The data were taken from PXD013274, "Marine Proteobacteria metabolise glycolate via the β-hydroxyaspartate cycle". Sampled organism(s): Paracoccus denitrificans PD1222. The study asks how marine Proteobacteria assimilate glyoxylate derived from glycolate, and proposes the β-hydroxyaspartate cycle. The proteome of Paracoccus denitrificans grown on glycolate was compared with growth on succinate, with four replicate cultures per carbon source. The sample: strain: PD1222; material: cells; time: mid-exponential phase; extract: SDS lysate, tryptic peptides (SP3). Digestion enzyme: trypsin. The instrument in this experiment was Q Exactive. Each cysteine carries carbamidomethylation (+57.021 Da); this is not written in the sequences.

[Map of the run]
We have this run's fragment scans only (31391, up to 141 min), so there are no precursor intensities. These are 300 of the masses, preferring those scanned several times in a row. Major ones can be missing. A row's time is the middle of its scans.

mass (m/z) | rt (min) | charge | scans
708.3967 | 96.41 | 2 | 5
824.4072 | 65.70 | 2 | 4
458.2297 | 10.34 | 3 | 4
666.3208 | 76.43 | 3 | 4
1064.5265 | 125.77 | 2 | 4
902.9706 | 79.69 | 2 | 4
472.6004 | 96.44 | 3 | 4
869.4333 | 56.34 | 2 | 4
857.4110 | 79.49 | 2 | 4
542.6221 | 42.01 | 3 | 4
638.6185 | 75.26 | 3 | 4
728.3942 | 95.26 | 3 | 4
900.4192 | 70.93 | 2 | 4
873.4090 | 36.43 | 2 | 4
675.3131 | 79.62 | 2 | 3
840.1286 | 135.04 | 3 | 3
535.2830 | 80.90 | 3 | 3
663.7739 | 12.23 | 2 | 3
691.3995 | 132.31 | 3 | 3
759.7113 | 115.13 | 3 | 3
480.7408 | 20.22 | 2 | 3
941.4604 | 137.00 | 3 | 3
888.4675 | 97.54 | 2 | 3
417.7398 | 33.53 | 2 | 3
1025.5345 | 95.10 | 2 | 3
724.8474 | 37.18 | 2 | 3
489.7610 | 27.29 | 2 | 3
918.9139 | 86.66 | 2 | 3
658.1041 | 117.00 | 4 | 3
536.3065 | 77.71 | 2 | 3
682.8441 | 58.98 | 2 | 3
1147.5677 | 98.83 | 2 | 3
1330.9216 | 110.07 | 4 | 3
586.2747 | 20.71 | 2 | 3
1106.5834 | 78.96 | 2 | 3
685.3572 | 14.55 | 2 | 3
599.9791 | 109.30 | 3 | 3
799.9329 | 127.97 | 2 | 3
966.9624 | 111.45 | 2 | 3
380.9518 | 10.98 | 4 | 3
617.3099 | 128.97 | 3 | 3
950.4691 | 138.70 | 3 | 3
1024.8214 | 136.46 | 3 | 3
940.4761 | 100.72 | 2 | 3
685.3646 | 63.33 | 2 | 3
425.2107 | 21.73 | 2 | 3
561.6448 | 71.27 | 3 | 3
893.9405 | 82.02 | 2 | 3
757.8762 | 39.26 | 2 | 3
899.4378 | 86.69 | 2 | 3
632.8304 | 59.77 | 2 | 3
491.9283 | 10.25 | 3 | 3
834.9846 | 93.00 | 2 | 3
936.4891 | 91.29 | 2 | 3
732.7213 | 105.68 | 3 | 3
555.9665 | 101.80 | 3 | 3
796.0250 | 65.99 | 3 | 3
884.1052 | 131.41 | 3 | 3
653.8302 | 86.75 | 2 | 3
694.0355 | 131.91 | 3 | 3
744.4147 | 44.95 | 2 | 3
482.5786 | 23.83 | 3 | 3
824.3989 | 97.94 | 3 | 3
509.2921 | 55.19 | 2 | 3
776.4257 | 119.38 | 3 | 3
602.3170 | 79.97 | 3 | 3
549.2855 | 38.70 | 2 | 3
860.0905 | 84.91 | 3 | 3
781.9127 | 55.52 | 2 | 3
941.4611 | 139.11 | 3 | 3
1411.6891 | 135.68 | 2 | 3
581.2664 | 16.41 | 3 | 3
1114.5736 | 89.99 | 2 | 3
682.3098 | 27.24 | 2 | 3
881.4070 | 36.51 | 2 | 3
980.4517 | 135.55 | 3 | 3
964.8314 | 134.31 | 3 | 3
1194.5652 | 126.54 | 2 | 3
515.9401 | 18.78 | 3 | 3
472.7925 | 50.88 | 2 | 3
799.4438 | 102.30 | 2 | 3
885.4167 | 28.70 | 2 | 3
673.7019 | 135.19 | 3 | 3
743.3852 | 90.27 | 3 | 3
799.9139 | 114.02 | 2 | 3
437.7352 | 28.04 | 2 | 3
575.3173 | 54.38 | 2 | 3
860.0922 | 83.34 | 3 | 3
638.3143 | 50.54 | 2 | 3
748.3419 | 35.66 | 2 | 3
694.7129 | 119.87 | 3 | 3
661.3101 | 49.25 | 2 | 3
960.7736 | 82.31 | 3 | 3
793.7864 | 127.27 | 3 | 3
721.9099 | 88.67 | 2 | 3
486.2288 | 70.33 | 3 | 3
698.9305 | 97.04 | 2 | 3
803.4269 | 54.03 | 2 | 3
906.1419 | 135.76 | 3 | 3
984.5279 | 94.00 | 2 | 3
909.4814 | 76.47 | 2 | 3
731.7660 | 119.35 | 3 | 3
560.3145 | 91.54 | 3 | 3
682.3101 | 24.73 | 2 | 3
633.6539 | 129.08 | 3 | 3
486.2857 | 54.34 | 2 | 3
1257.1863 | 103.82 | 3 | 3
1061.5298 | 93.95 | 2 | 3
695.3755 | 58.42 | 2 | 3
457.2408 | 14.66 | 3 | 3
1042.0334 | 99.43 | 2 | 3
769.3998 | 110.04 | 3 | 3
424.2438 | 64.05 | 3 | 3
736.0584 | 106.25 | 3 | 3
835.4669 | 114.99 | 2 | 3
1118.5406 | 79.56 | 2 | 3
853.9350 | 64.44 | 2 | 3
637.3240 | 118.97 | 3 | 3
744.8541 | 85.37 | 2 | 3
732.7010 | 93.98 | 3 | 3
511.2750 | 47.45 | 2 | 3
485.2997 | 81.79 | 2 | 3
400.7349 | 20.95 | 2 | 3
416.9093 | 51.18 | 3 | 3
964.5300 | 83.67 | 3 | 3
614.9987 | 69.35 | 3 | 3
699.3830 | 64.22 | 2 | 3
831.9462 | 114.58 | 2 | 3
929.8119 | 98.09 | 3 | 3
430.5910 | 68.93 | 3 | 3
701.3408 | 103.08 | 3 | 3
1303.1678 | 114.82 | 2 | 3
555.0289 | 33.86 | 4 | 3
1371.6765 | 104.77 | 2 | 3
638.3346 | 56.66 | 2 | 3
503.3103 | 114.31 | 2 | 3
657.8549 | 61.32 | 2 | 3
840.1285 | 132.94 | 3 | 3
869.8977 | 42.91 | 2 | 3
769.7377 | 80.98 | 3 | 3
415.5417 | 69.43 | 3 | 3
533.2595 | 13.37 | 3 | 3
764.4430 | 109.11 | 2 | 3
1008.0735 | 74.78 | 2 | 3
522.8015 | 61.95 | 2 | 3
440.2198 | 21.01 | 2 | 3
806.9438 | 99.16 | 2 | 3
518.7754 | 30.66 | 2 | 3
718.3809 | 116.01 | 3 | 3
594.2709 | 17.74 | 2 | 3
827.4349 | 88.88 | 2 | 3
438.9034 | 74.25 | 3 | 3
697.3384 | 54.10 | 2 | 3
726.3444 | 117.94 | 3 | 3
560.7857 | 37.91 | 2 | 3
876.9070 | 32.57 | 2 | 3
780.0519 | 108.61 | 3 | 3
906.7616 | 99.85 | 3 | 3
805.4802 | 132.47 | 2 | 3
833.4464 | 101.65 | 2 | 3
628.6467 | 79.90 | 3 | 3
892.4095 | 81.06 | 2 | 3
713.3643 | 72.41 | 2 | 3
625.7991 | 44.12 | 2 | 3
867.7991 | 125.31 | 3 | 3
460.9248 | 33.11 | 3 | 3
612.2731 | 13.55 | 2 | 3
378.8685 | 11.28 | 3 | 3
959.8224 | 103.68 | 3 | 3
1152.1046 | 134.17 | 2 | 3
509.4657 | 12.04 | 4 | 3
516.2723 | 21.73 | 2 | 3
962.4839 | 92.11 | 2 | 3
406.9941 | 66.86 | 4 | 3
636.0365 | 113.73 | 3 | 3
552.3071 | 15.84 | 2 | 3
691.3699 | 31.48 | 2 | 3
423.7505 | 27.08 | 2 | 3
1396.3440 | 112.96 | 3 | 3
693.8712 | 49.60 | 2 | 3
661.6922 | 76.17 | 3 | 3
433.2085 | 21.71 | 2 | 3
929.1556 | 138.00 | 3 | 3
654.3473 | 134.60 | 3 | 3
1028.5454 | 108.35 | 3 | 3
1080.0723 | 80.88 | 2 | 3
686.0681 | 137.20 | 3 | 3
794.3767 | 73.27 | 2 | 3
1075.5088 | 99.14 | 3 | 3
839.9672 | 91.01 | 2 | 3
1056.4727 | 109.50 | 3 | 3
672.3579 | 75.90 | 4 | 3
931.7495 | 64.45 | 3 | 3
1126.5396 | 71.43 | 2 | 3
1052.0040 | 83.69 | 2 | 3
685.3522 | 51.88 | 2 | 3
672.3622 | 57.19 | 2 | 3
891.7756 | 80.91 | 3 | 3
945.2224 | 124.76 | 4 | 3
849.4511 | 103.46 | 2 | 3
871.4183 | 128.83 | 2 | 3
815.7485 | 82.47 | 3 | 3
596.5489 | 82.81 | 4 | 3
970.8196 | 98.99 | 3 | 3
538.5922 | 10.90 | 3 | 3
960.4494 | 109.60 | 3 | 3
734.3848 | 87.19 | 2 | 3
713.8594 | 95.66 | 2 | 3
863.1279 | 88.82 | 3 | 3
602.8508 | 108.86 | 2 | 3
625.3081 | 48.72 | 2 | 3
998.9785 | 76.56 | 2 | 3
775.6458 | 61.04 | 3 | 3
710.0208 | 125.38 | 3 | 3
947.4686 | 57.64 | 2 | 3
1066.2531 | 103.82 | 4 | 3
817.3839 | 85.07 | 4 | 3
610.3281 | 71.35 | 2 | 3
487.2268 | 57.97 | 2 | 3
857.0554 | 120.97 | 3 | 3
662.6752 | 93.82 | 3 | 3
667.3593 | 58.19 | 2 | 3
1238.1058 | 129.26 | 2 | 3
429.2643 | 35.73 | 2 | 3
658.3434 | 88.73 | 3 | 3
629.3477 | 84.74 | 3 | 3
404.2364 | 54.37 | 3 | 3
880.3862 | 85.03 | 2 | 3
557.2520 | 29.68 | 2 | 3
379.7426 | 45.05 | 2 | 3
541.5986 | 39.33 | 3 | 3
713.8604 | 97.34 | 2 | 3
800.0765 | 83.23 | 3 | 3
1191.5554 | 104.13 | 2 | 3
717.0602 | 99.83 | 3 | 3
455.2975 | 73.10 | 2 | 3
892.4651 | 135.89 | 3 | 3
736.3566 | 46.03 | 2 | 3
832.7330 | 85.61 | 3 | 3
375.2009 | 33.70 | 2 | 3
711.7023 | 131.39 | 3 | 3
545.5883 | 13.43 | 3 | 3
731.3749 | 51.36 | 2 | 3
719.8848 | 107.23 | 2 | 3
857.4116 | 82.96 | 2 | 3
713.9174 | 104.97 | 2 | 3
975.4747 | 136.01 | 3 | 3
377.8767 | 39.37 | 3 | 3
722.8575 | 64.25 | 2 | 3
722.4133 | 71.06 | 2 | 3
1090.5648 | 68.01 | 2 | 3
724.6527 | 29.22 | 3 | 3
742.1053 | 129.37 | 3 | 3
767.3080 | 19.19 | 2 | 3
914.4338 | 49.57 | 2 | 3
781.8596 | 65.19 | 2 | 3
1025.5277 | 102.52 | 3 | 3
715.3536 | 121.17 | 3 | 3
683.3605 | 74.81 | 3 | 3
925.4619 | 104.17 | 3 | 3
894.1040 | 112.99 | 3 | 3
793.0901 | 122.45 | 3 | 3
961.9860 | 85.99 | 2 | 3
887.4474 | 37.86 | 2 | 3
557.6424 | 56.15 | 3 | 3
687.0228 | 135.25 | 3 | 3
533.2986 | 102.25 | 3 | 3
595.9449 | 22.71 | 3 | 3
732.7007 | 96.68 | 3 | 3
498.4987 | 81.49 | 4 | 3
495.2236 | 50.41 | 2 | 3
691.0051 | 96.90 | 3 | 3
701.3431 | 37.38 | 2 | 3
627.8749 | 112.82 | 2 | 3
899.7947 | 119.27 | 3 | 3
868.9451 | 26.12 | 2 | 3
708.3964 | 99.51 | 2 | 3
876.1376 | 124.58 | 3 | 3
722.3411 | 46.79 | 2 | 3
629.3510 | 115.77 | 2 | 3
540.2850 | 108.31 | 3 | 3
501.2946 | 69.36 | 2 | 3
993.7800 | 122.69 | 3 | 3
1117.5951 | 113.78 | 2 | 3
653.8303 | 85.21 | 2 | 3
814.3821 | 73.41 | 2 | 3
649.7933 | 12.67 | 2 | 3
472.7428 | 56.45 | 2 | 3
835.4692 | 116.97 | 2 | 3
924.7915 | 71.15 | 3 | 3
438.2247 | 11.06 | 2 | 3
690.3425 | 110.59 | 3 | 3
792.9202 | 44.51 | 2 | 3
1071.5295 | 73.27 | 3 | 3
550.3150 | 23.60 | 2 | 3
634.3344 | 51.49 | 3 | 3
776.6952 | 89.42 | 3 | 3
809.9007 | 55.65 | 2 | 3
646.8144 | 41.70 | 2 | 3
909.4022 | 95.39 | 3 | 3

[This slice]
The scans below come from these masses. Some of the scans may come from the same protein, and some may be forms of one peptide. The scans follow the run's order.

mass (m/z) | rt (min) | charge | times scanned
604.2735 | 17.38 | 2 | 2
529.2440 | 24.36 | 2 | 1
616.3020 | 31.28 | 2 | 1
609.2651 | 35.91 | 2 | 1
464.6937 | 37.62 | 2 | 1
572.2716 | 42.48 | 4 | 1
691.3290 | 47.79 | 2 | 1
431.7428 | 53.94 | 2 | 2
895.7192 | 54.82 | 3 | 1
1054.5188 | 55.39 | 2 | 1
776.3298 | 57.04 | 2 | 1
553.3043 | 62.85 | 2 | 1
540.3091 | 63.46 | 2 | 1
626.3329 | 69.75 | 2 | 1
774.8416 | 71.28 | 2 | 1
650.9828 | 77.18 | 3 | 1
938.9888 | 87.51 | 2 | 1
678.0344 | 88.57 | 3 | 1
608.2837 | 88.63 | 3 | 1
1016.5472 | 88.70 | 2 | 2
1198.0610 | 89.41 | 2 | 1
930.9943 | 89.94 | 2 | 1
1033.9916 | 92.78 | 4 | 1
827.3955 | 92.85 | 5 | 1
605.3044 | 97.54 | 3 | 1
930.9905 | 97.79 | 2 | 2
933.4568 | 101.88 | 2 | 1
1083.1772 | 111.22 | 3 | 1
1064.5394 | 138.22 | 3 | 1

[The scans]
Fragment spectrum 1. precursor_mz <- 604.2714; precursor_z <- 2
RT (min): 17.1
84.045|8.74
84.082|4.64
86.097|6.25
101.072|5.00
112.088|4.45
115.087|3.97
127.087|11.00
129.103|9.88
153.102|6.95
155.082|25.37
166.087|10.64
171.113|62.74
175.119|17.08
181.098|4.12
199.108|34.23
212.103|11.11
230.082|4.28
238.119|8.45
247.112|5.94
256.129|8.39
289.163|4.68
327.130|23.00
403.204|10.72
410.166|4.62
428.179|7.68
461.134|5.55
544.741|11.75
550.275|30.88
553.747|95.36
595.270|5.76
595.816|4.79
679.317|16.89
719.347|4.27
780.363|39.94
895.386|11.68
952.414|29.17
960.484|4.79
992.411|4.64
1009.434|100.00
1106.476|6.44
Sequence: TPGGDTEFNNR (prob. 0.99)
Ion assignments: y9 (1009.43), y10++ (553.75), a2 (171.11), y6 (780.36), b2 (199.11), y4 (550.28), y8 (952.41), PG internal (155.08), PGGD internal (327.13), y1 (175.12), y5 (679.32), y10-H2O++ (544.74), y7 (895.39), PGG internal (212.10), PG-CO internal (127.09), y3 (403.20), imm(E-H2O) (84.05), b3-H2O (238.12), b3 (256.13), b5 (428.18), prec-H2O++ (595.27), y2 (289.16), y9-NH3 (992.41), b5-H2O (410.17), imm(R-NH3) (112.09), b2-H2O (181.10)

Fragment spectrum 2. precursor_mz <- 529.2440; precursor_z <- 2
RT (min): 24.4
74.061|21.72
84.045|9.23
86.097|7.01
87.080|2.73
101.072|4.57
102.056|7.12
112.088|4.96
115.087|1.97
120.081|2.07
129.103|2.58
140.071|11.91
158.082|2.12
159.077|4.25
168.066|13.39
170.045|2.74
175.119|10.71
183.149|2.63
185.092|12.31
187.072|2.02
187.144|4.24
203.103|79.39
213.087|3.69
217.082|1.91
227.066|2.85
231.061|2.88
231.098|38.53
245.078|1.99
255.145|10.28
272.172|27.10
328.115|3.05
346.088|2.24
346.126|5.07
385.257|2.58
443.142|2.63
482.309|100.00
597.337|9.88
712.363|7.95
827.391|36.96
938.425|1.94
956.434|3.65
Sequence: TEDDDPIPR (prob. 0.99)
Ion assignments: y4 (482.31), a2 (203.10), b2 (231.10), y7 (827.39), y2 (272.17), a1 (74.06), y1 (175.12), y2-NH3 (255.15), y5 (597.34), imm(E-H2O) (84.05), y6 (712.36), imm(E) (102.06), imm(L/I) (86.10), b3 (346.13), imm(R-NH3) (112.09), b2-H2O (213.09), y8 (956.43), b3-H2O (328.12), DD internal (231.06), ED-H2O internal (227.07), b4-H2O (443.14), y3 (385.26), DDD internal (346.09), ED internal (245.08), y8-H2O (938.43), ED-CO internal (217.08)

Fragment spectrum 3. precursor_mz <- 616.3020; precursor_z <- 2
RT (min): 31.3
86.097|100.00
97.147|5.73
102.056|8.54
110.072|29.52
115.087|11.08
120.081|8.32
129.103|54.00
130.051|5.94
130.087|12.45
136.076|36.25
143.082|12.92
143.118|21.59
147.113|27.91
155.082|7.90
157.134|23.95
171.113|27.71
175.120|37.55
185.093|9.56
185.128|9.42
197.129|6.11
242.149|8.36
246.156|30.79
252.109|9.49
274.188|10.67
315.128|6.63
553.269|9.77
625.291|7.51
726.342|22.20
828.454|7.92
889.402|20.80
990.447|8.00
Sequence: LGATYTYTDAR (prob. 0.99)
Ion assignments: imm(L/I) (86.10), y1 (175.12), imm(Y) (136.08), y2 (246.16), b2 (171.11), y6 (726.34), a2 (143.12), y7 (889.40), b3 (242.15), y8 (990.45), y5 (625.29)

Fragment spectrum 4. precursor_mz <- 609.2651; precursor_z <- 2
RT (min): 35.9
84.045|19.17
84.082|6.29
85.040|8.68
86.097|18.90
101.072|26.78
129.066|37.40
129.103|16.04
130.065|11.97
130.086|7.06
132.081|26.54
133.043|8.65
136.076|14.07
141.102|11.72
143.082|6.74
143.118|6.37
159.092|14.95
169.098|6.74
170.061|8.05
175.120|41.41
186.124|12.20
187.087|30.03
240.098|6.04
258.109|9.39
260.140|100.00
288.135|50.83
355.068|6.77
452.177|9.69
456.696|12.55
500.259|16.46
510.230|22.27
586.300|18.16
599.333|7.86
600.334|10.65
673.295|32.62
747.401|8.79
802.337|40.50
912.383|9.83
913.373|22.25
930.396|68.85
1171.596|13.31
Sequence: TWQEYGYDR (prob. 0.99)
Ion assignments: a2 (260.14), y7 (930.40), b2 (288.14), y1 (175.12), y6 (802.34), y5 (673.30), imm(Q) (101.07), y4 (510.23), y7-NH3 (913.37), imm(E-H2O) (84.05), imm(W) (159.09), imm(Y) (136.08), y7-H2O++ (456.70), y7-H2O (912.38), QE internal (258.11), QE-H2O internal (240.10)

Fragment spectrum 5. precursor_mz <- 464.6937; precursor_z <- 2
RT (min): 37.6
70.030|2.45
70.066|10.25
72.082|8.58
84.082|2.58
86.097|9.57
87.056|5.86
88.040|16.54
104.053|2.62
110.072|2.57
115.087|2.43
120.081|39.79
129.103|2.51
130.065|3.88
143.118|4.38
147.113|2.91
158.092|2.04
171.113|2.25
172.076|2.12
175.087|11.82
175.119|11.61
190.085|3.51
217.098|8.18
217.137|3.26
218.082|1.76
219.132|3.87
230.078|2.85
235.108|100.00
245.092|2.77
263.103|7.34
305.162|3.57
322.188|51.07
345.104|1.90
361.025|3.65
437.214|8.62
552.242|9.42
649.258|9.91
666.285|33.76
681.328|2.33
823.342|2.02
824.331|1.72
Sequence: DFNDDFR (prob. 0.99)
Ion assignments: a2 (235.11), y2 (322.19), imm(F) (120.08), y5 (666.29), a1 (88.04), y1 (175.12), y5-NH3 (649.26), y4 (552.24), y3 (437.21), b2 (263.10), imm(N) (87.06), y2-NH3 (305.16), ND internal (230.08), b2-H2O (245.09), y1-NH3 (158.09), NDD internal (345.10)

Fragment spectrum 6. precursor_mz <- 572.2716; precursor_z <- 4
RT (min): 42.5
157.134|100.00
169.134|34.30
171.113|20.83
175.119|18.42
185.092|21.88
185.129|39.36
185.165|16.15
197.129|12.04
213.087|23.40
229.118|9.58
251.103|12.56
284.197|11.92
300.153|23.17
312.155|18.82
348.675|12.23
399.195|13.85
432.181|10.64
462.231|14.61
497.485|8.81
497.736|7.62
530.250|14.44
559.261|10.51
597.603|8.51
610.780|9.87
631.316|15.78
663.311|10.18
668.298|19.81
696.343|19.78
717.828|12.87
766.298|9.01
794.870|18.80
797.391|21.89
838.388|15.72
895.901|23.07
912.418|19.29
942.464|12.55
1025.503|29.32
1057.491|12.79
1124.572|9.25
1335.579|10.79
Sequence: AIDPVDSPDDHVIDTPHTADR (prob. 0.99)
Ion assignments: a2 (157.13), b2 (185.13), PV-CO internal (169.13), y9 (1025.50), DP internal (213.09), b3 (300.15), y16++ (895.90), y7 (797.39), SP internal (185.09), y6 (696.34), y8 (912.42), DPV internal (312.16), y14++ (794.87), y1 (175.12), y11++ (631.32), y15++ (838.39), y4 (462.23), y14+++ (530.25), y7++ (399.20), y6++ (348.68), PV internal (197.13), y15+++ (559.26), ID internal (229.12), y10 (1124.57), y18++++ (497.49), y16+++ (597.60), y18++++ iso1 (497.74)

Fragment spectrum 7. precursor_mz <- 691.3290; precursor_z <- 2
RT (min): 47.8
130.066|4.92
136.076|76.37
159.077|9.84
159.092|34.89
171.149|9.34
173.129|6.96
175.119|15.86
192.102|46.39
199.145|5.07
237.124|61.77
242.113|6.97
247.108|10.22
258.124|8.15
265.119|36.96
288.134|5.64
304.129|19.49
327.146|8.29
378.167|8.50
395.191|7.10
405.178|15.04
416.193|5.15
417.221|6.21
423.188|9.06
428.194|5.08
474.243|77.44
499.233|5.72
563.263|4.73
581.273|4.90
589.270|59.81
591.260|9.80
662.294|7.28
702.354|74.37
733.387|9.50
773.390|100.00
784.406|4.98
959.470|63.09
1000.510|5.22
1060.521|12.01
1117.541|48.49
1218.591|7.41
Sequence: YTGTWALDGGNAR (prob. 0.99)
Ion assignments: y8 (773.39), y5 (474.24), imm(Y) (136.08), y7 (702.35), y9 (959.47), a2 (237.12), y6 (589.27), y11 (1117.54), b2 (265.12), imm(W) (159.09), b3-H2O (304.13), y1 (175.12), b4-H2O (405.18), y10 (1060.52), b2-H2O (247.11), TG internal (159.08), b5-H2O (591.26), b4 (423.19), WA internal (258.12), y12 (1218.59), b6-H2O (662.29), a4 (395.19), y4 (417.22), TW internal (288.13), GTWA internal (416.19)

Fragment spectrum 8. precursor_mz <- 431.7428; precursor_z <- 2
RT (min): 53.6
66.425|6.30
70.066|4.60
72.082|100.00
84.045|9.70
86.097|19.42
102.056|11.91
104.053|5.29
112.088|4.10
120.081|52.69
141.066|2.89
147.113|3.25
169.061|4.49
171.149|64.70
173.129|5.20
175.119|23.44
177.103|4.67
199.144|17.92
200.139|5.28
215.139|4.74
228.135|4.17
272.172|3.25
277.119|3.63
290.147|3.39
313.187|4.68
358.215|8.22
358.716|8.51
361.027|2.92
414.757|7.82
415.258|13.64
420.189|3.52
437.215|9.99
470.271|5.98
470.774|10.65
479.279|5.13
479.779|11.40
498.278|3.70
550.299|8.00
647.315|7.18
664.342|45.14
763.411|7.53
Sequence: VVNLFDR (prob. 0.99)
Ion assignments: imm(V) (72.08), a2 (171.15), imm(F) (120.08), y5 (664.34), y1 (175.12), imm(L/I) (86.10), b2 (199.14), y3 (437.22), y4 (550.30), y6 (763.41), y5-NH3 (647.32), NL-CO internal (200.14), b3 (313.19), NL internal (228.14), imm(R-NH3) (112.09), y3-NH3 (420.19), y2 (290.15)

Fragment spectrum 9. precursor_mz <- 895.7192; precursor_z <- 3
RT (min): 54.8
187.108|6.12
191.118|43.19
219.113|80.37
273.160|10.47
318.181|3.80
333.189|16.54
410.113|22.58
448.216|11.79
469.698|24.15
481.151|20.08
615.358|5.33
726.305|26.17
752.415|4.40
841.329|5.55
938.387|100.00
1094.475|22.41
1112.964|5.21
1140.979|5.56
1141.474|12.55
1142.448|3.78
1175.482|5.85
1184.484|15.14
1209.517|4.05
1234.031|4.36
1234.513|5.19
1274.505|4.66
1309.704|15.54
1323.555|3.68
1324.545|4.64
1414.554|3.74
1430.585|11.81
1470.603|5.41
Sequence: FAVSGSNQATDHFNDGVPDYDDASR (prob. 0.99)
Ion assignments: y8 (938.39), b2 (219.11), a2 (191.12), y6 (726.31), y8++ (469.70), y10 (1094.48), y3 (333.19), y22++ (1184.48), y21++ iso1 (1141.47), y4 (448.22), VS internal (187.11), y22-H2O++ (1175.48), y21++ (1140.98), y7 (841.33), y13 (1470.60), y23++ (1234.03), y11 (1209.52), b3 (318.18), y12 (1323.56)

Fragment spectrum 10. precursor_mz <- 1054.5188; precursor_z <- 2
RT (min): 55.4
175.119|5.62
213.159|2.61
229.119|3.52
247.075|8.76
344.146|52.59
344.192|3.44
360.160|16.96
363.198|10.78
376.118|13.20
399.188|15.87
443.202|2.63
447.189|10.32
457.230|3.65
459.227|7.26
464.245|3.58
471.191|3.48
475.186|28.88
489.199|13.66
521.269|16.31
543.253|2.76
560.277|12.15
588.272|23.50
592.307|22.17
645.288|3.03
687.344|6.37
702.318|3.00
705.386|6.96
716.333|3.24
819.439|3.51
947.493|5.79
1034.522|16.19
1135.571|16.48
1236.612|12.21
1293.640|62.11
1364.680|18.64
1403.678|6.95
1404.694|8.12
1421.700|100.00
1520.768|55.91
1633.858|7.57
Sequence: VEDMIVGAGTTSQNIAGTSTR (prob. 0.99)
Ion assignments: y15 (1421.70), y13 (1293.64), y16 (1520.77), b3 (344.15), b4 (475.19), b5 (588.27), y6 (592.31), y14 (1364.68), DMI internal (360.16), y11 (1135.57), y5 (521.27), y10 (1034.52), EDMI internal (489.20), EDM internal (376.12), y12 (1236.61), a5 (560.28), y3 (363.20), a4 (447.19), DM internal (247.08), y17 (1633.86), DMIV internal (459.23), y7 (705.39), y15-H2O (1403.68), b6 (687.34), y9 (947.49), y1 (175.12), y4 (464.25), b2 (229.12), y8 (819.44), IV internal (213.16)

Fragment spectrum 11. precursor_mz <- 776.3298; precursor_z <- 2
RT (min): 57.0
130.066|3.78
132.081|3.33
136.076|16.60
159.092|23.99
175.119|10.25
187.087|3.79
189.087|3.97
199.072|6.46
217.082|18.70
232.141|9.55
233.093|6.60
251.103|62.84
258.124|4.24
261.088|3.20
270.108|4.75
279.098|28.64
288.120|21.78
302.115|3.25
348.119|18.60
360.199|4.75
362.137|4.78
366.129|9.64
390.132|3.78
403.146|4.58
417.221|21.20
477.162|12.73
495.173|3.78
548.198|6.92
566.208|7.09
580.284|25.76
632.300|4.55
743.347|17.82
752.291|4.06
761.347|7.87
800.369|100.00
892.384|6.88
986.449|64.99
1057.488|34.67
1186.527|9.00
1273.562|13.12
Sequence: DYSEAWGYYGQGR (prob. 0.99)
Ion assignments: y7 (800.37), y8 (986.45), a2 (251.10), y9 (1057.49), b2 (279.10), y5 (580.28), imm(W) (159.09), SEA internal (288.12), y4 (417.22), SE internal (217.08), b3-H2O (348.12), y6 (743.35), imm(Y) (136.08), y11 (1273.56), b4-H2O (477.16), y1 (175.12), b3 (366.13), y2 (232.14), y10 (1186.53), b5 (566.21), b5-H2O (548.20), SE-H2O internal (199.07), y3 (360.20), SEA-H2O internal (270.11), AW internal (258.12), b6 (752.29), SE-CO internal (189.09), b4 (495.17), b2-H2O (261.09)

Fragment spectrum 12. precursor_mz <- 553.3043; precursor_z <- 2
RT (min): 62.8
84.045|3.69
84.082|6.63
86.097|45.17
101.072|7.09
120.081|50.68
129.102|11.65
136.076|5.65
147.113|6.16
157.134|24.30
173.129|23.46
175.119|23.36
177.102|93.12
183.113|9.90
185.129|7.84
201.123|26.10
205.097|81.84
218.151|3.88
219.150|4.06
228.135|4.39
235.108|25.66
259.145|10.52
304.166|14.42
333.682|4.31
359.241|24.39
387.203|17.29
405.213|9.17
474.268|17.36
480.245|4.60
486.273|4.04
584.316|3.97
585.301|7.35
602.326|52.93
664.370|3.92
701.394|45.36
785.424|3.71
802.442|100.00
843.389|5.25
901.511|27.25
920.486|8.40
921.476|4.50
Sequence: GFVTVQDALR (prob. 0.99)
Ion assignments: y7 (802.44), a2 (177.10), b2 (205.10), y5 (602.33), imm(F) (120.08), y6 (701.39), imm(L/I) (86.10), y8 (901.51), VT internal (201.12), y3 (359.24), AL-CO internal (157.13), VT-CO internal (173.13), y1 (175.12), y4 (474.27), b4-H2O (387.20), b3 (304.17), VT-H2O internal (183.11), b4 (405.21), AL internal (185.13), y5-NH3 (585.30), imm(Q) (101.07), VQ internal (228.14), b5-H2O (486.27), y5-H2O (584.32), imm(Q-NH3) (84.05)

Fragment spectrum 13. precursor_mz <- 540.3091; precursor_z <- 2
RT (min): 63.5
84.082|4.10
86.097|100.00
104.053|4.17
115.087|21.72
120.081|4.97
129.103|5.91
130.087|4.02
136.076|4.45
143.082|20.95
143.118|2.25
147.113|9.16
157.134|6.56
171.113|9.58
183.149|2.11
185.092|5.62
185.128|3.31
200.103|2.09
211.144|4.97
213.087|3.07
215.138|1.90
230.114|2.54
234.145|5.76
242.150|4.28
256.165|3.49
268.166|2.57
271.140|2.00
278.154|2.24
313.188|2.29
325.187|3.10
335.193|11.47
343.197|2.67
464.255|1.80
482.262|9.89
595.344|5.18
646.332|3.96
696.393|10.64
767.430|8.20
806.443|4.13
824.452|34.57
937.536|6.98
Sequence: AALGATLFTSK (prob. 0.99)
Ion assignments: imm(L/I) (86.10), y8 (824.45), a2 (115.09), b2 (143.08), y3 (335.19), y6 (696.39), y4 (482.26), LG internal (171.11), y1 (147.11), y7 (767.43), y9 (937.54), AL-CO internal (157.13), y1-H2O (129.10), y2 (234.15), y5 (595.34), imm(F) (120.08), ALG internal (242.15), y8-H2O (806.44), imm(K-NH3) (84.08), y1-NH3 (130.09), b3 (256.17), AL internal (185.13), LGAT internal (343.20), GAT internal (230.11), b4 (313.19), LG-CO internal (143.12), TL internal (215.14), y4-H2O (464.26)

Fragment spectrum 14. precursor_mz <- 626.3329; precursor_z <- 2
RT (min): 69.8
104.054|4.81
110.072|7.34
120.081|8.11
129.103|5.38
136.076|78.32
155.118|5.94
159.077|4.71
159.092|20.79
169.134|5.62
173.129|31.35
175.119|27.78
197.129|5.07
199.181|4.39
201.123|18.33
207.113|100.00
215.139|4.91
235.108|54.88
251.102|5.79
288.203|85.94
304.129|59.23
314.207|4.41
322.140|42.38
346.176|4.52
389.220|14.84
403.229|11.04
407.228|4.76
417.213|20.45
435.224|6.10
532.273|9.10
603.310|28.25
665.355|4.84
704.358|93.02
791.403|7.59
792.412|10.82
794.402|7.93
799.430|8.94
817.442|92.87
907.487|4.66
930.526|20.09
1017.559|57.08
Sequence: AYSILTAEDLR (prob. 0.99)
Ion assignments: a2 (207.11), y6 (704.36), y7 (817.44), y2 (288.20), imm(Y) (136.08), b3-H2O (304.13), y9 (1017.56), b2 (235.11), b3 (322.14), SI-CO internal (173.13), y5 (603.31), y1 (175.12), b4-H2O (417.21), y8 (930.53), SI internal (201.12), y3 (403.23), y4 (532.27), y7-H2O (799.43), b4 (435.22), YS internal (251.10), LT-H2O internal (197.13), LT internal (215.14), a4 (407.23), SIL internal (314.21)

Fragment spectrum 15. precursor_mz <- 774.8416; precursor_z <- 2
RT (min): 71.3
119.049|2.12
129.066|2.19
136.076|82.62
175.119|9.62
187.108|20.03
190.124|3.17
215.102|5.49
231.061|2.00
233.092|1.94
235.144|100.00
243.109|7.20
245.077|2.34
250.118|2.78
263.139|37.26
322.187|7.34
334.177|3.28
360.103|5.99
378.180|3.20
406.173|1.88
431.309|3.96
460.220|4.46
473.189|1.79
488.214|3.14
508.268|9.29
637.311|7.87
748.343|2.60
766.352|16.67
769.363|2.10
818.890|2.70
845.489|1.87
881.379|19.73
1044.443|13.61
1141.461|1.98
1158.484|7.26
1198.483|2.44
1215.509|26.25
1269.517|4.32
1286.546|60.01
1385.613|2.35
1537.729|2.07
Sequence: YVAGNYDEEWFR (prob. 0.99)
Ion assignments: a2 (235.14), imm(Y) (136.08), y10 (1286.55), b2 (263.14), y9 (1215.51), y6 (881.38), y5 (766.35), y7 (1044.44), y1 (175.12), y3 (508.27), y4 (637.31), y2 (322.19), y8 (1158.48), AGN internal (243.11), y10-NH3 (1269.52), b3 (334.18), b5-NH3 (488.21), y5-H2O (748.34), y9-NH3 (1198.48), y11 (1385.61), DE internal (245.08), AG internal (129.07), y8-NH3 (1141.46), AGNY internal (406.17)

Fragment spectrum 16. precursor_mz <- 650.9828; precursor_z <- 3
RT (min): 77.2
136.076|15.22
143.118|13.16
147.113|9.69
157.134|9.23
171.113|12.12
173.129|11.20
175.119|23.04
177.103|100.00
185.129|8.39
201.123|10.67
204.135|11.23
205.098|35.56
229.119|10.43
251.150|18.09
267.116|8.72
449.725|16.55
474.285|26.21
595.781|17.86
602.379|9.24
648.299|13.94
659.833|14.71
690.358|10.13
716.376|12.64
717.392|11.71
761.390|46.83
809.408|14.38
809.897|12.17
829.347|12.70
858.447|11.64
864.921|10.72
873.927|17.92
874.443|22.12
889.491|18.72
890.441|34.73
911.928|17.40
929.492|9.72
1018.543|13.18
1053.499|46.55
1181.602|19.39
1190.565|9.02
Sequence: KGFEADLHYEATDWLR (prob. 0.99)
Ion assignments: b7 (761.39), y8 (1053.50), y7 (890.44), y3 (474.29), y1 (175.12), b10++ (595.78), y15++ (911.93), b8++ (449.73), imm(Y) (136.08), b6 (648.30), y5 (690.36), b10 (1190.57)

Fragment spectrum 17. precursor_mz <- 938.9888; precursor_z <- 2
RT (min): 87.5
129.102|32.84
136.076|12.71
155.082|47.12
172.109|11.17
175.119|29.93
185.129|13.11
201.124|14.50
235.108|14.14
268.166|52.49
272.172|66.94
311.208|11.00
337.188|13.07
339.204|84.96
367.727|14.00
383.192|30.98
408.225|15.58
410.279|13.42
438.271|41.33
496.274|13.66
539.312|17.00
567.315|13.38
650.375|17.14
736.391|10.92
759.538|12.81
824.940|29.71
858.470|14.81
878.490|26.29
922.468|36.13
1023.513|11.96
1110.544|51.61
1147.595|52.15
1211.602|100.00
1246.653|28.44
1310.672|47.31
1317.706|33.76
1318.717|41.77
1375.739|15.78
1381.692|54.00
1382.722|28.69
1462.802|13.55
Sequence: DLPGLAVTSTGETLTM[+15.9949]VR (prob. 0.99)
Ion assignments: y11 (1211.60), PGLA internal (339.20), y13 (1381.69), LPG internal (268.17), y11-CH4SO (1147.60), y10 (1110.54), y12 (1310.67), y13-CH4SO iso1 (1318.72), PGLAV internal (438.27), y8 (922.47), y13-CH4SO (1317.71), b4 (383.19), y1 (175.12), y16++ (824.94), y8-CH4SO (858.47), a2 (201.12), b5 (496.27), b6 (567.32), y9 (1023.51), y6 (736.39)

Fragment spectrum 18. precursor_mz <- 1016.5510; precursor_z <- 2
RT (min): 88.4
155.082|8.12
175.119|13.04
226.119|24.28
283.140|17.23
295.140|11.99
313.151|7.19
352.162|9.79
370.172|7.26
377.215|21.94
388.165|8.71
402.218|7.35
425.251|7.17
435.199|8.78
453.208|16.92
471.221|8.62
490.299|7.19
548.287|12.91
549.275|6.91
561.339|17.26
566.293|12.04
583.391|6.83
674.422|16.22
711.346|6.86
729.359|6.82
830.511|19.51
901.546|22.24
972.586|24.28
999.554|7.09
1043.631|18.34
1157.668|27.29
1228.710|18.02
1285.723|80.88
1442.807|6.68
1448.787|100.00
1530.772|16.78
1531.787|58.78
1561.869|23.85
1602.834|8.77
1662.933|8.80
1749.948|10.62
Sequence: GPQSTIYGANAAAGVIAITTR (prob. 0.90)
Ion assignments: y15 (1448.79), y14 (1285.72), y12 (1157.67), PQ internal (226.12), y10 (972.59), y16 (1561.87), y9 (901.55), y3 (377.22), y8 (830.51), y11 (1043.63), y13 (1228.71), y5 (561.34), b3 (283.14), b5-H2O (453.21), y6 (674.42), y1 (175.12), b6-H2O (566.29), PQS-H2O internal (295.14), y18 (1749.95), b4-H2O (352.16), y17 (1662.93), b5 (471.22), b2 (155.08), b4 (370.17), y4 (490.30), PQS internal (313.15), b7-H2O (729.36)

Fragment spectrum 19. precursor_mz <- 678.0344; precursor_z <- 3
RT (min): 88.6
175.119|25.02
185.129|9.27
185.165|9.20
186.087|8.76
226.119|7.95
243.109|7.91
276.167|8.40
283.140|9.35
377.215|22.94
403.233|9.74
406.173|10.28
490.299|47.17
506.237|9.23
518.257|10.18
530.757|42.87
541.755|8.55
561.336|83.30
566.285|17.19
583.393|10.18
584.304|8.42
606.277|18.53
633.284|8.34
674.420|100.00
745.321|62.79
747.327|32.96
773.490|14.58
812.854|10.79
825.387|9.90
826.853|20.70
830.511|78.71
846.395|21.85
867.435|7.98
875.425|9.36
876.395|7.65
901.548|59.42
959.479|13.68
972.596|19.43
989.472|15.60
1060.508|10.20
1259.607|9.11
Same neutral mass as scan 18, at another charge and at about the same time. The peaks in common include that scan's b3, y1, y3, y4, y5, y6, y8 and y9.
Sequence: GPQSTIYGANAAAGVIAITTR (prob. 0.99)
Ion assignments: y6 (674.42), y5 (561.34), y8 (830.51), y9 (901.55), y4 (490.30), y1 (175.12), y3 (377.22), b10 (989.47), y7 (773.49), YGAN internal (406.17), b11 (1060.51), b9 (875.43), b3 (283.14), IA internal (185.13), b14 (1259.61), AN internal (186.09), b6 (584.30), y2 (276.17), PQ internal (226.12), GAN internal (243.11)

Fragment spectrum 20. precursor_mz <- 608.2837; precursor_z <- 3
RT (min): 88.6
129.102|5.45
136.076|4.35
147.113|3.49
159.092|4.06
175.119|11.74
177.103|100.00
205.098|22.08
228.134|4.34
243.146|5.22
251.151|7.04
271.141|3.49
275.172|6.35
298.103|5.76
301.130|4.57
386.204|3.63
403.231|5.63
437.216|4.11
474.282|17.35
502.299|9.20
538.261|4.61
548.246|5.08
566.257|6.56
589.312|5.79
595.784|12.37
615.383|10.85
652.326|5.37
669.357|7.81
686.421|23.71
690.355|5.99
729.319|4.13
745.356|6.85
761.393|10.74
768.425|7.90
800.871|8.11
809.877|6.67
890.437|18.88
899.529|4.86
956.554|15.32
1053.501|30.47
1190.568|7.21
Against scan 16, this peptide measures about 128.10 Da lighter. The peaks in common include scan 16's y1, y3, y5, y7 and y8.
Sequence: GFEADLHYEATDWLR (prob. 0.99)
Ion assignments: a2 (177.10), y8 (1053.50), b2 (205.10), y7 (890.44), y3 (474.28), y9++ (595.78), y1 (175.12), y6 (761.39), y13-H2O++ (800.87), y9 (1190.57), LH internal (251.15), y12++ (745.36), y13++ (809.88), y5 (690.36), y4 (589.31), y10++ (652.33), HY internal (301.13), imm(Y) (136.08), ADLH internal (437.22), imm(W) (159.09)

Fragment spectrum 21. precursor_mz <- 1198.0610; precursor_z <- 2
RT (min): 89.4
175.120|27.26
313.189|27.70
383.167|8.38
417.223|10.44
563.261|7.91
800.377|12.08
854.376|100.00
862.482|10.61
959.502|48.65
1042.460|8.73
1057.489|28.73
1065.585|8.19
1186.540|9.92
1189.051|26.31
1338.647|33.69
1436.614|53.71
Against scan 11, the neutral mass is about 843.46 Da heavier. Recurring here: scan 11's y1, y4, y7, y9 and y10. Shifted by that mass: that scan's b4 to 1338.65 (b11 here).
Sequence: VVNLFDRDYSEAWGYYGQGR (prob. 0.90)
Ion assignments: y14++ (854.38), y12 (1436.61), b8 (959.50), b11 (1338.65), y9 (1057.49), b3 (313.19), y1 (175.12), prec-H2O++ (1189.05), y7 (800.38), y4 (417.22), y10 (1186.54), y5-NH3 (563.26)

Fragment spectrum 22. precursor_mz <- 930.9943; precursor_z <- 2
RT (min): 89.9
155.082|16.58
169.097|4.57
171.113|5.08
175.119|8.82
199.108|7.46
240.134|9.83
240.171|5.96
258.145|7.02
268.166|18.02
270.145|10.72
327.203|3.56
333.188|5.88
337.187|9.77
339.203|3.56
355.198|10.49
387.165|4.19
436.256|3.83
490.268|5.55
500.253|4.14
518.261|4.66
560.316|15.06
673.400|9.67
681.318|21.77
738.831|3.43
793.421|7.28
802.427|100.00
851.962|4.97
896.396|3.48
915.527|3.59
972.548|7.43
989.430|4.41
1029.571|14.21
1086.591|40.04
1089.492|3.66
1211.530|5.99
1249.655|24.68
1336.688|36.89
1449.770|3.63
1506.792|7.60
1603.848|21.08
Sequence: ASVPGLSYGGGIEIGGLGTR (prob. 0.99)
Ion assignments: y12 (1086.59), y14 (1336.69), y13 (1249.66), y17 (1603.85), PGL internal (268.17), PG internal (155.08), y6 (560.32), y11 (1029.57), b4 (355.20), b3-H2O (240.13), b4-H2O (337.19), y7 (673.40), y1 (175.12), y16 (1506.79), y10 (972.55), y17-H2O++ (793.42), b3 (258.15), y3 (333.19), GL internal (171.11), y18++ (851.96), PGLSY internal (518.26), y15 (1449.77), y9 (915.53), a4 (327.20)

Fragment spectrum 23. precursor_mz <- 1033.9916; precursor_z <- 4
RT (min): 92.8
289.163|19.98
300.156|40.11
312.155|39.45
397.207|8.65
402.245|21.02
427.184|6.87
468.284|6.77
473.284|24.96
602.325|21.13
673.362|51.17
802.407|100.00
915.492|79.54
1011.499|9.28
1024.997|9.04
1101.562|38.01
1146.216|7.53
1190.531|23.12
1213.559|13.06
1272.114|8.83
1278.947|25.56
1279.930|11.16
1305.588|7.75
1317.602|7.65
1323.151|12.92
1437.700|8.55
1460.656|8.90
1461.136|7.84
Sequence: AIDPVDSPDDHVIDTPHTADRNETYGSLWIEAEALGGR (prob. 0.90)
Ion assignments: y8 (802.41), y9 (915.49), y7 (673.36), b3 (300.16), DPV internal (312.16), y10 (1101.56), y5 (473.28), y6 (602.33), y4 (402.25), y3 (289.16), y18++ (1011.50), y23++ (1272.11), b4 (397.21), DPVD internal (427.18)

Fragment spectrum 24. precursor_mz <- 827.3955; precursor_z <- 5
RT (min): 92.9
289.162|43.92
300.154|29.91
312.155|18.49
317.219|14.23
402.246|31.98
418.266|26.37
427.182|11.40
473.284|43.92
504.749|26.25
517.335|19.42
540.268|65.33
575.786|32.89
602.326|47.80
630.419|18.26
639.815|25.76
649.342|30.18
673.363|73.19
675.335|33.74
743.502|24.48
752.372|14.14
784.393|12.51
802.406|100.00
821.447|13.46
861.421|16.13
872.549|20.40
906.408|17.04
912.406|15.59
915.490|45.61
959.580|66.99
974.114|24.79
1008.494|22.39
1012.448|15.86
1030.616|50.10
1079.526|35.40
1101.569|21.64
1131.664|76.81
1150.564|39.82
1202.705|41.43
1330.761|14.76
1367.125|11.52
The same neutral mass as scan 23, at another charge and at about the same time. The peaks in common include that scan's y3, y4, y5, y6, y7, y8, y9 and y10.
Sequence: AIDPVDSPDDHVIDTPHTADRNETYGSLWIEAEALGGR (prob. 0.60)
Ion assignments: y8 (802.41), y7 (673.36), y6 (602.33), y9 (915.49), y3 (289.16), y5 (473.28), y4 (402.25), b3 (300.15), y10 (1101.57), DPV internal (312.16), y8-H2O (784.39), DPVD internal (427.18)
Apparently also in the isolation window: AIHQQAPDFAAQATASEILVTGIK [z=3] - y3 (317.22), y4 (418.27), y5 (517.34), y6 (630.42), b6 (649.34), y7 (743.50), b8 (861.42), y8 (872.55), y9 (959.58), b9 (1008.49), y10 (1030.62), b10 (1079.53), y11 (1131.66), b11 (1150.56), y12 (1202.71), y13 (1330.76)

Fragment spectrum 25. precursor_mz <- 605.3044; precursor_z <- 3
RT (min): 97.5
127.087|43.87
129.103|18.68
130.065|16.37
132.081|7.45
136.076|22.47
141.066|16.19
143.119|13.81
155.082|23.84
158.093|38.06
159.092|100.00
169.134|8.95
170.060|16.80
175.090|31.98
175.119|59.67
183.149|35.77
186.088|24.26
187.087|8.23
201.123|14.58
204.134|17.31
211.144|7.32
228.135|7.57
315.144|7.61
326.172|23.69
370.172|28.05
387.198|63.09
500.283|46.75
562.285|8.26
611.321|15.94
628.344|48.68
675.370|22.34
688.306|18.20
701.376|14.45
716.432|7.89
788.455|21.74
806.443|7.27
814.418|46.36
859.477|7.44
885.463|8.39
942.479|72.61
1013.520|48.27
Sequence: NATTWNIAGAWQLPDR (prob. 0.99)
Ion assignments: imm(W) (159.09), y8 (942.48), y3 (387.20), y1 (175.12), y5 (628.34), y9 (1013.52), y4 (500.28), y6 (814.42), a2 (158.09), LP-CO internal (183.15), b4-H2O (370.17), b2 (186.09), LPD internal (326.17), b6 (688.31), y5-NH3 (611.32), y7 (885.46), WQ internal (315.14), NI internal (228.14), LP internal (211.14)

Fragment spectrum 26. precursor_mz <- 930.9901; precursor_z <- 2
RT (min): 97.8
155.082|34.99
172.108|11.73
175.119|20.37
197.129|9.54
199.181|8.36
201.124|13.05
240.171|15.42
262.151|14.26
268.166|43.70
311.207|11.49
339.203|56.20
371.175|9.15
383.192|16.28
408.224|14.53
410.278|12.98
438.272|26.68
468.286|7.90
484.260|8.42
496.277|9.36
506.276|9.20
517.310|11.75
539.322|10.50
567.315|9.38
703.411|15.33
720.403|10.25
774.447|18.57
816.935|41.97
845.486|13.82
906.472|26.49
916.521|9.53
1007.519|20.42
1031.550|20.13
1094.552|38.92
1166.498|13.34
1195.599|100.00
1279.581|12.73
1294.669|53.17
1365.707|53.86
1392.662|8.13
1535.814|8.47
Relative to scan 17, this peptide measures about 16.00 Da lighter. The peaks in common include scan 17's b4, b5, b6 and y1. Shifted by that mass: that scan's y6 to 720.40, y8 to 906.47, y9 to 1007.52, y10 to 1094.55, y11 to 1195.60.
Sequence: DLPGLAVTSTGETLTMVR (prob. 0.99)
Ion assignments: y11 (1195.60), PGLA internal (339.20), y13 (1365.71), y12 (1294.67), LPG internal (268.17), y16++ (816.94), y10 (1094.55), PG internal (155.08), PGLAV internal (438.27), y8 (906.47), y9 (1007.52), y1 (175.12), b4 (383.19), a2 (201.12), a6 (539.32), y6 (720.40), b6 (567.32), b5 (496.28), y4 (506.28), y15 (1535.81), a5 (468.29)
Apparently also in the isolation window: LLDGSTVTPVVADNTCIDAAASVAAVTR [z=3] - y5 (517.31), y7 (703.41), y8 (774.45), y9 (845.49), y10 (916.52), y11 (1031.55)

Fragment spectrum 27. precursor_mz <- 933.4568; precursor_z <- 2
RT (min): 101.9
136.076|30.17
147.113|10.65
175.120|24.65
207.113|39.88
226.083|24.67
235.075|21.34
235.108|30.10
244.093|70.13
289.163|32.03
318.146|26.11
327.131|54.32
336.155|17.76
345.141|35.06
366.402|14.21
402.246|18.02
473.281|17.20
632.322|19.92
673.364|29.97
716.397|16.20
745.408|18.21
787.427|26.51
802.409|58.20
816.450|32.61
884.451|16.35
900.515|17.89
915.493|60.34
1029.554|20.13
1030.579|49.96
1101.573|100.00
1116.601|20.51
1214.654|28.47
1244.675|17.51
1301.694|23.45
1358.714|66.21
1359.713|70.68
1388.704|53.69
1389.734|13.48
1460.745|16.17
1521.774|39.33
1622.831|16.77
Relative to scan 23, the neutral mass is about 2267.04 Da lighter. Shared peaks include scan 23's y3, y4, y5, y7, y8, y9 and y10.
Sequence: NETYGSLWIEAEALGGR (prob. 0.99)
Ion assignments: y10 (1101.57), b2 (244.09), y13 (1358.71), y9 (915.49), y8 (802.41), b3-H2O (327.13), y14 (1521.77), b3 (345.14), y3 (289.16), imm(Y) (136.08), y7 (673.36), y11 (1214.65), b2-H2O (226.08), y1 (175.12), y12 (1301.69), y4 (402.25), y5 (473.28), y15 (1622.83)
Apparently also in the isolation window: SFTATDDVTLAIEEGAVK [z=2] - y1 (147.11), b2 (235.11), b3 (336.16), y7 (745.41), y8 (816.45), y10 (1030.58), y12 (1244.68), y13 (1359.71), y14 (1460.75)

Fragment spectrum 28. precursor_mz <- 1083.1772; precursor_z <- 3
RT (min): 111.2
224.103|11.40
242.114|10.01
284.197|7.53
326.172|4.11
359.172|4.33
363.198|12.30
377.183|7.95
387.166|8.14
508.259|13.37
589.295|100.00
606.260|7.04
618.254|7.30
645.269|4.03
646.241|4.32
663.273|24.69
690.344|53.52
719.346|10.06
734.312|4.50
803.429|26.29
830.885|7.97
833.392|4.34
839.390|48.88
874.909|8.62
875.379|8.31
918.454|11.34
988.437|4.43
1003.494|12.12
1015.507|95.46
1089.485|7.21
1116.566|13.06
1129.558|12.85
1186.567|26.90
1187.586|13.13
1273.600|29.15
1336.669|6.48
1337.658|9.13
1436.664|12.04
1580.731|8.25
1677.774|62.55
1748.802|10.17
Sequence: AIVNPTMFELYGYAPGSYSGNPDLTPETSR (prob. 0.99)
Ion assignments: y5 (589.30), y9 (1015.51), y16 (1677.77), y6 (690.34), y16++ (839.39), y12 (1273.60), y11 (1186.57), y7 (803.43), y9++ (508.26), b10 (1116.57), y10 (1129.56), y3 (363.20), b9 (1003.49), y13 (1436.66), PGS-H2O internal (224.10), y8 (918.45), y17 (1748.80), PTMFEL internal (719.35), PGS internal (242.11), y17++ (874.91), y15 (1580.73), y16-NH3++ (830.89), b3 (284.20), PTMFE internal (606.26), b12 (1336.67), PDL internal (326.17)

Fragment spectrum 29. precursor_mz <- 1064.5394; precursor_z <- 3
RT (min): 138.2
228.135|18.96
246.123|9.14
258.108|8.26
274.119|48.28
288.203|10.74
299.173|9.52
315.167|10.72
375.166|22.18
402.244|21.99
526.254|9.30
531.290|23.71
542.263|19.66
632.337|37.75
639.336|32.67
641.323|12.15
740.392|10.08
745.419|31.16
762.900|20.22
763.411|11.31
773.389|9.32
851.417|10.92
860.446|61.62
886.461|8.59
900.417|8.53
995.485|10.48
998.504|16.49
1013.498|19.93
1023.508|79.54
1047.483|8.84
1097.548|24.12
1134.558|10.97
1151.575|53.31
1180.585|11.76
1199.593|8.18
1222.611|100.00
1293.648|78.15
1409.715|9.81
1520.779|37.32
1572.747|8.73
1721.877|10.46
Sequence: SWTPPTTELPDFVTVNLAAQYDLTENLR (prob. 0.99)
Ion assignments: y10 (1222.61), y8 (1023.51), y11 (1293.65), y7 (860.45), y9 (1151.58), b2 (274.12), y5 (632.34), y13 (1520.78), PPTTEL internal (639.34), y6 (745.42), y4 (531.29), b3 (375.17), y3 (402.24), b9 (1013.50), NL internal (228.14), y9-NH3 (1134.56), y2 (288.20), TVN internal (315.17), b9-H2O (995.49), NLA internal (299.17), PPTTE internal (526.25), a2 (246.12), b14 (1572.75), b8 (900.42)

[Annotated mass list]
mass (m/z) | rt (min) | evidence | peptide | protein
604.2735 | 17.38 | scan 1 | TPGGDTEFNNR | TonB-dependent receptor (A1BAA2)
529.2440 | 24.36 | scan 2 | TEDDDPIPR | TonB-dependent receptor (A1BAA2)
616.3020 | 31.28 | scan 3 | LGATYTYTDAR | TonB-dependent receptor (A1BAA2)
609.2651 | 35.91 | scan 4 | TWQEYGYDR | TonB-dependent receptor (A1BAA2)
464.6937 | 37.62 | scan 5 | DFNDDFR | TonB-dependent receptor (A1BAA2)
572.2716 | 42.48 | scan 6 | AIDPVDSPDDHVIDTPHTADR | TonB-dependent receptor (A1BAA2)
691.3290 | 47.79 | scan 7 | YTGTWALDGGNAR | TonB-dependent receptor (A1BAA2)
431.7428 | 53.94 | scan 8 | VVNLFDR | TonB-dependent receptor (A1BAA2)
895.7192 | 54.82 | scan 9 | FAVSGSNQATDHFNDGVPDYDDASR | TonB-dependent receptor (A1BAA2)
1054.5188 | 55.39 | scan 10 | VEDMIVGAGTTSQNIAGTSTR | TonB-dependent receptor (A1BAA2)
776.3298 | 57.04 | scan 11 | DYSEAWGYYGQGR | TonB-dependent receptor (A1BAA2)
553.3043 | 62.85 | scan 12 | GFVTVQDALR | TonB-dependent receptor (A1BAA2)
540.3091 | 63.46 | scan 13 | AALGATLFTSK | TonB-dependent receptor (A1BAA2)
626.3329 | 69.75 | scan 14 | AYSILTAEDLR | TonB-dependent receptor (A1BAA2)
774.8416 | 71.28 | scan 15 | YVAGNYDEEWFR | TonB-dependent receptor (A1BAA2)
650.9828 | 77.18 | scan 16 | KGFEADLHYEATDWLR | TonB-dependent receptor (A1BAA2)
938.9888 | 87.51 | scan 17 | DLPGLAVTSTGETLTM[+15.9949]VR | TonB-dependent receptor (A1BAA2)
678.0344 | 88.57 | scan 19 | GPQSTIYGANAAAGVIAITTR | TonB-dependent receptor (A1BAA2)
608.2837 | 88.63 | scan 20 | GFEADLHYEATDWLR | TonB-dependent receptor (A1BAA2)
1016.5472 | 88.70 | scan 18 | GPQSTIYGANAAAGVIAITTR | TonB-dependent receptor (A1BAA2)
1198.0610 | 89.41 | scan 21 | VVNLFDRDYSEAWGYYGQGR | TonB-dependent receptor (A1BAA2)
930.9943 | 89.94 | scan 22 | ASVPGLSYGGGIEIGGLGTR | TonB-dependent receptor (A1BAA2)
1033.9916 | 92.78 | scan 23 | AIDPVDSPDDHVIDTPHTADRNETYGSLWIEAEALGGR | TonB-dependent receptor (A1BAA2)
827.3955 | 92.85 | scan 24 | AIDPVDSPDDHVIDTPHTADRNETYGSLWIEAEALGGR (uncertain) | TonB-dependent receptor (A1BAA2), if the peptide is right
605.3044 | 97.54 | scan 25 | NATTWNIAGAWQLPDR | TonB-dependent receptor (A1BAA2)
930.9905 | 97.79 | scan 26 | DLPGLAVTSTGETLTMVR | TonB-dependent receptor (A1BAA2)
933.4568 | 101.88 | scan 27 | NETYGSLWIEAEALGGR | TonB-dependent receptor (A1BAA2)
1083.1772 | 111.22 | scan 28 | AIVNPTMFELYGYAPGSYSGNPDLTPETSR | TonB-dependent receptor (A1BAA2)
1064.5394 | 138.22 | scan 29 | SWTPPTTELPDFVTVNLAAQYDLTENLR | TonB-dependent receptor (A1BAA2)

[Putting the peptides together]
- Scans 1, 2, 3, 4, 5, 6, 7, 8, 9, 10, 11, 12, 13, 14, 15, 16, 17, 18, 19, 20, 21, 22, 23, 25, 26, 27, 28 and 29: 26 peptides of TonB-dependent receptor (Pden_4382, A1BAA2). These scans cover residues 52-62, 65-92, 136-156, 158-177, 209-219, 243-289, 294-318, 324-336, 391-413, 424-453, 468-535, 562-601 and 606-625 of its 635 residues. Scan 24 may belong here too.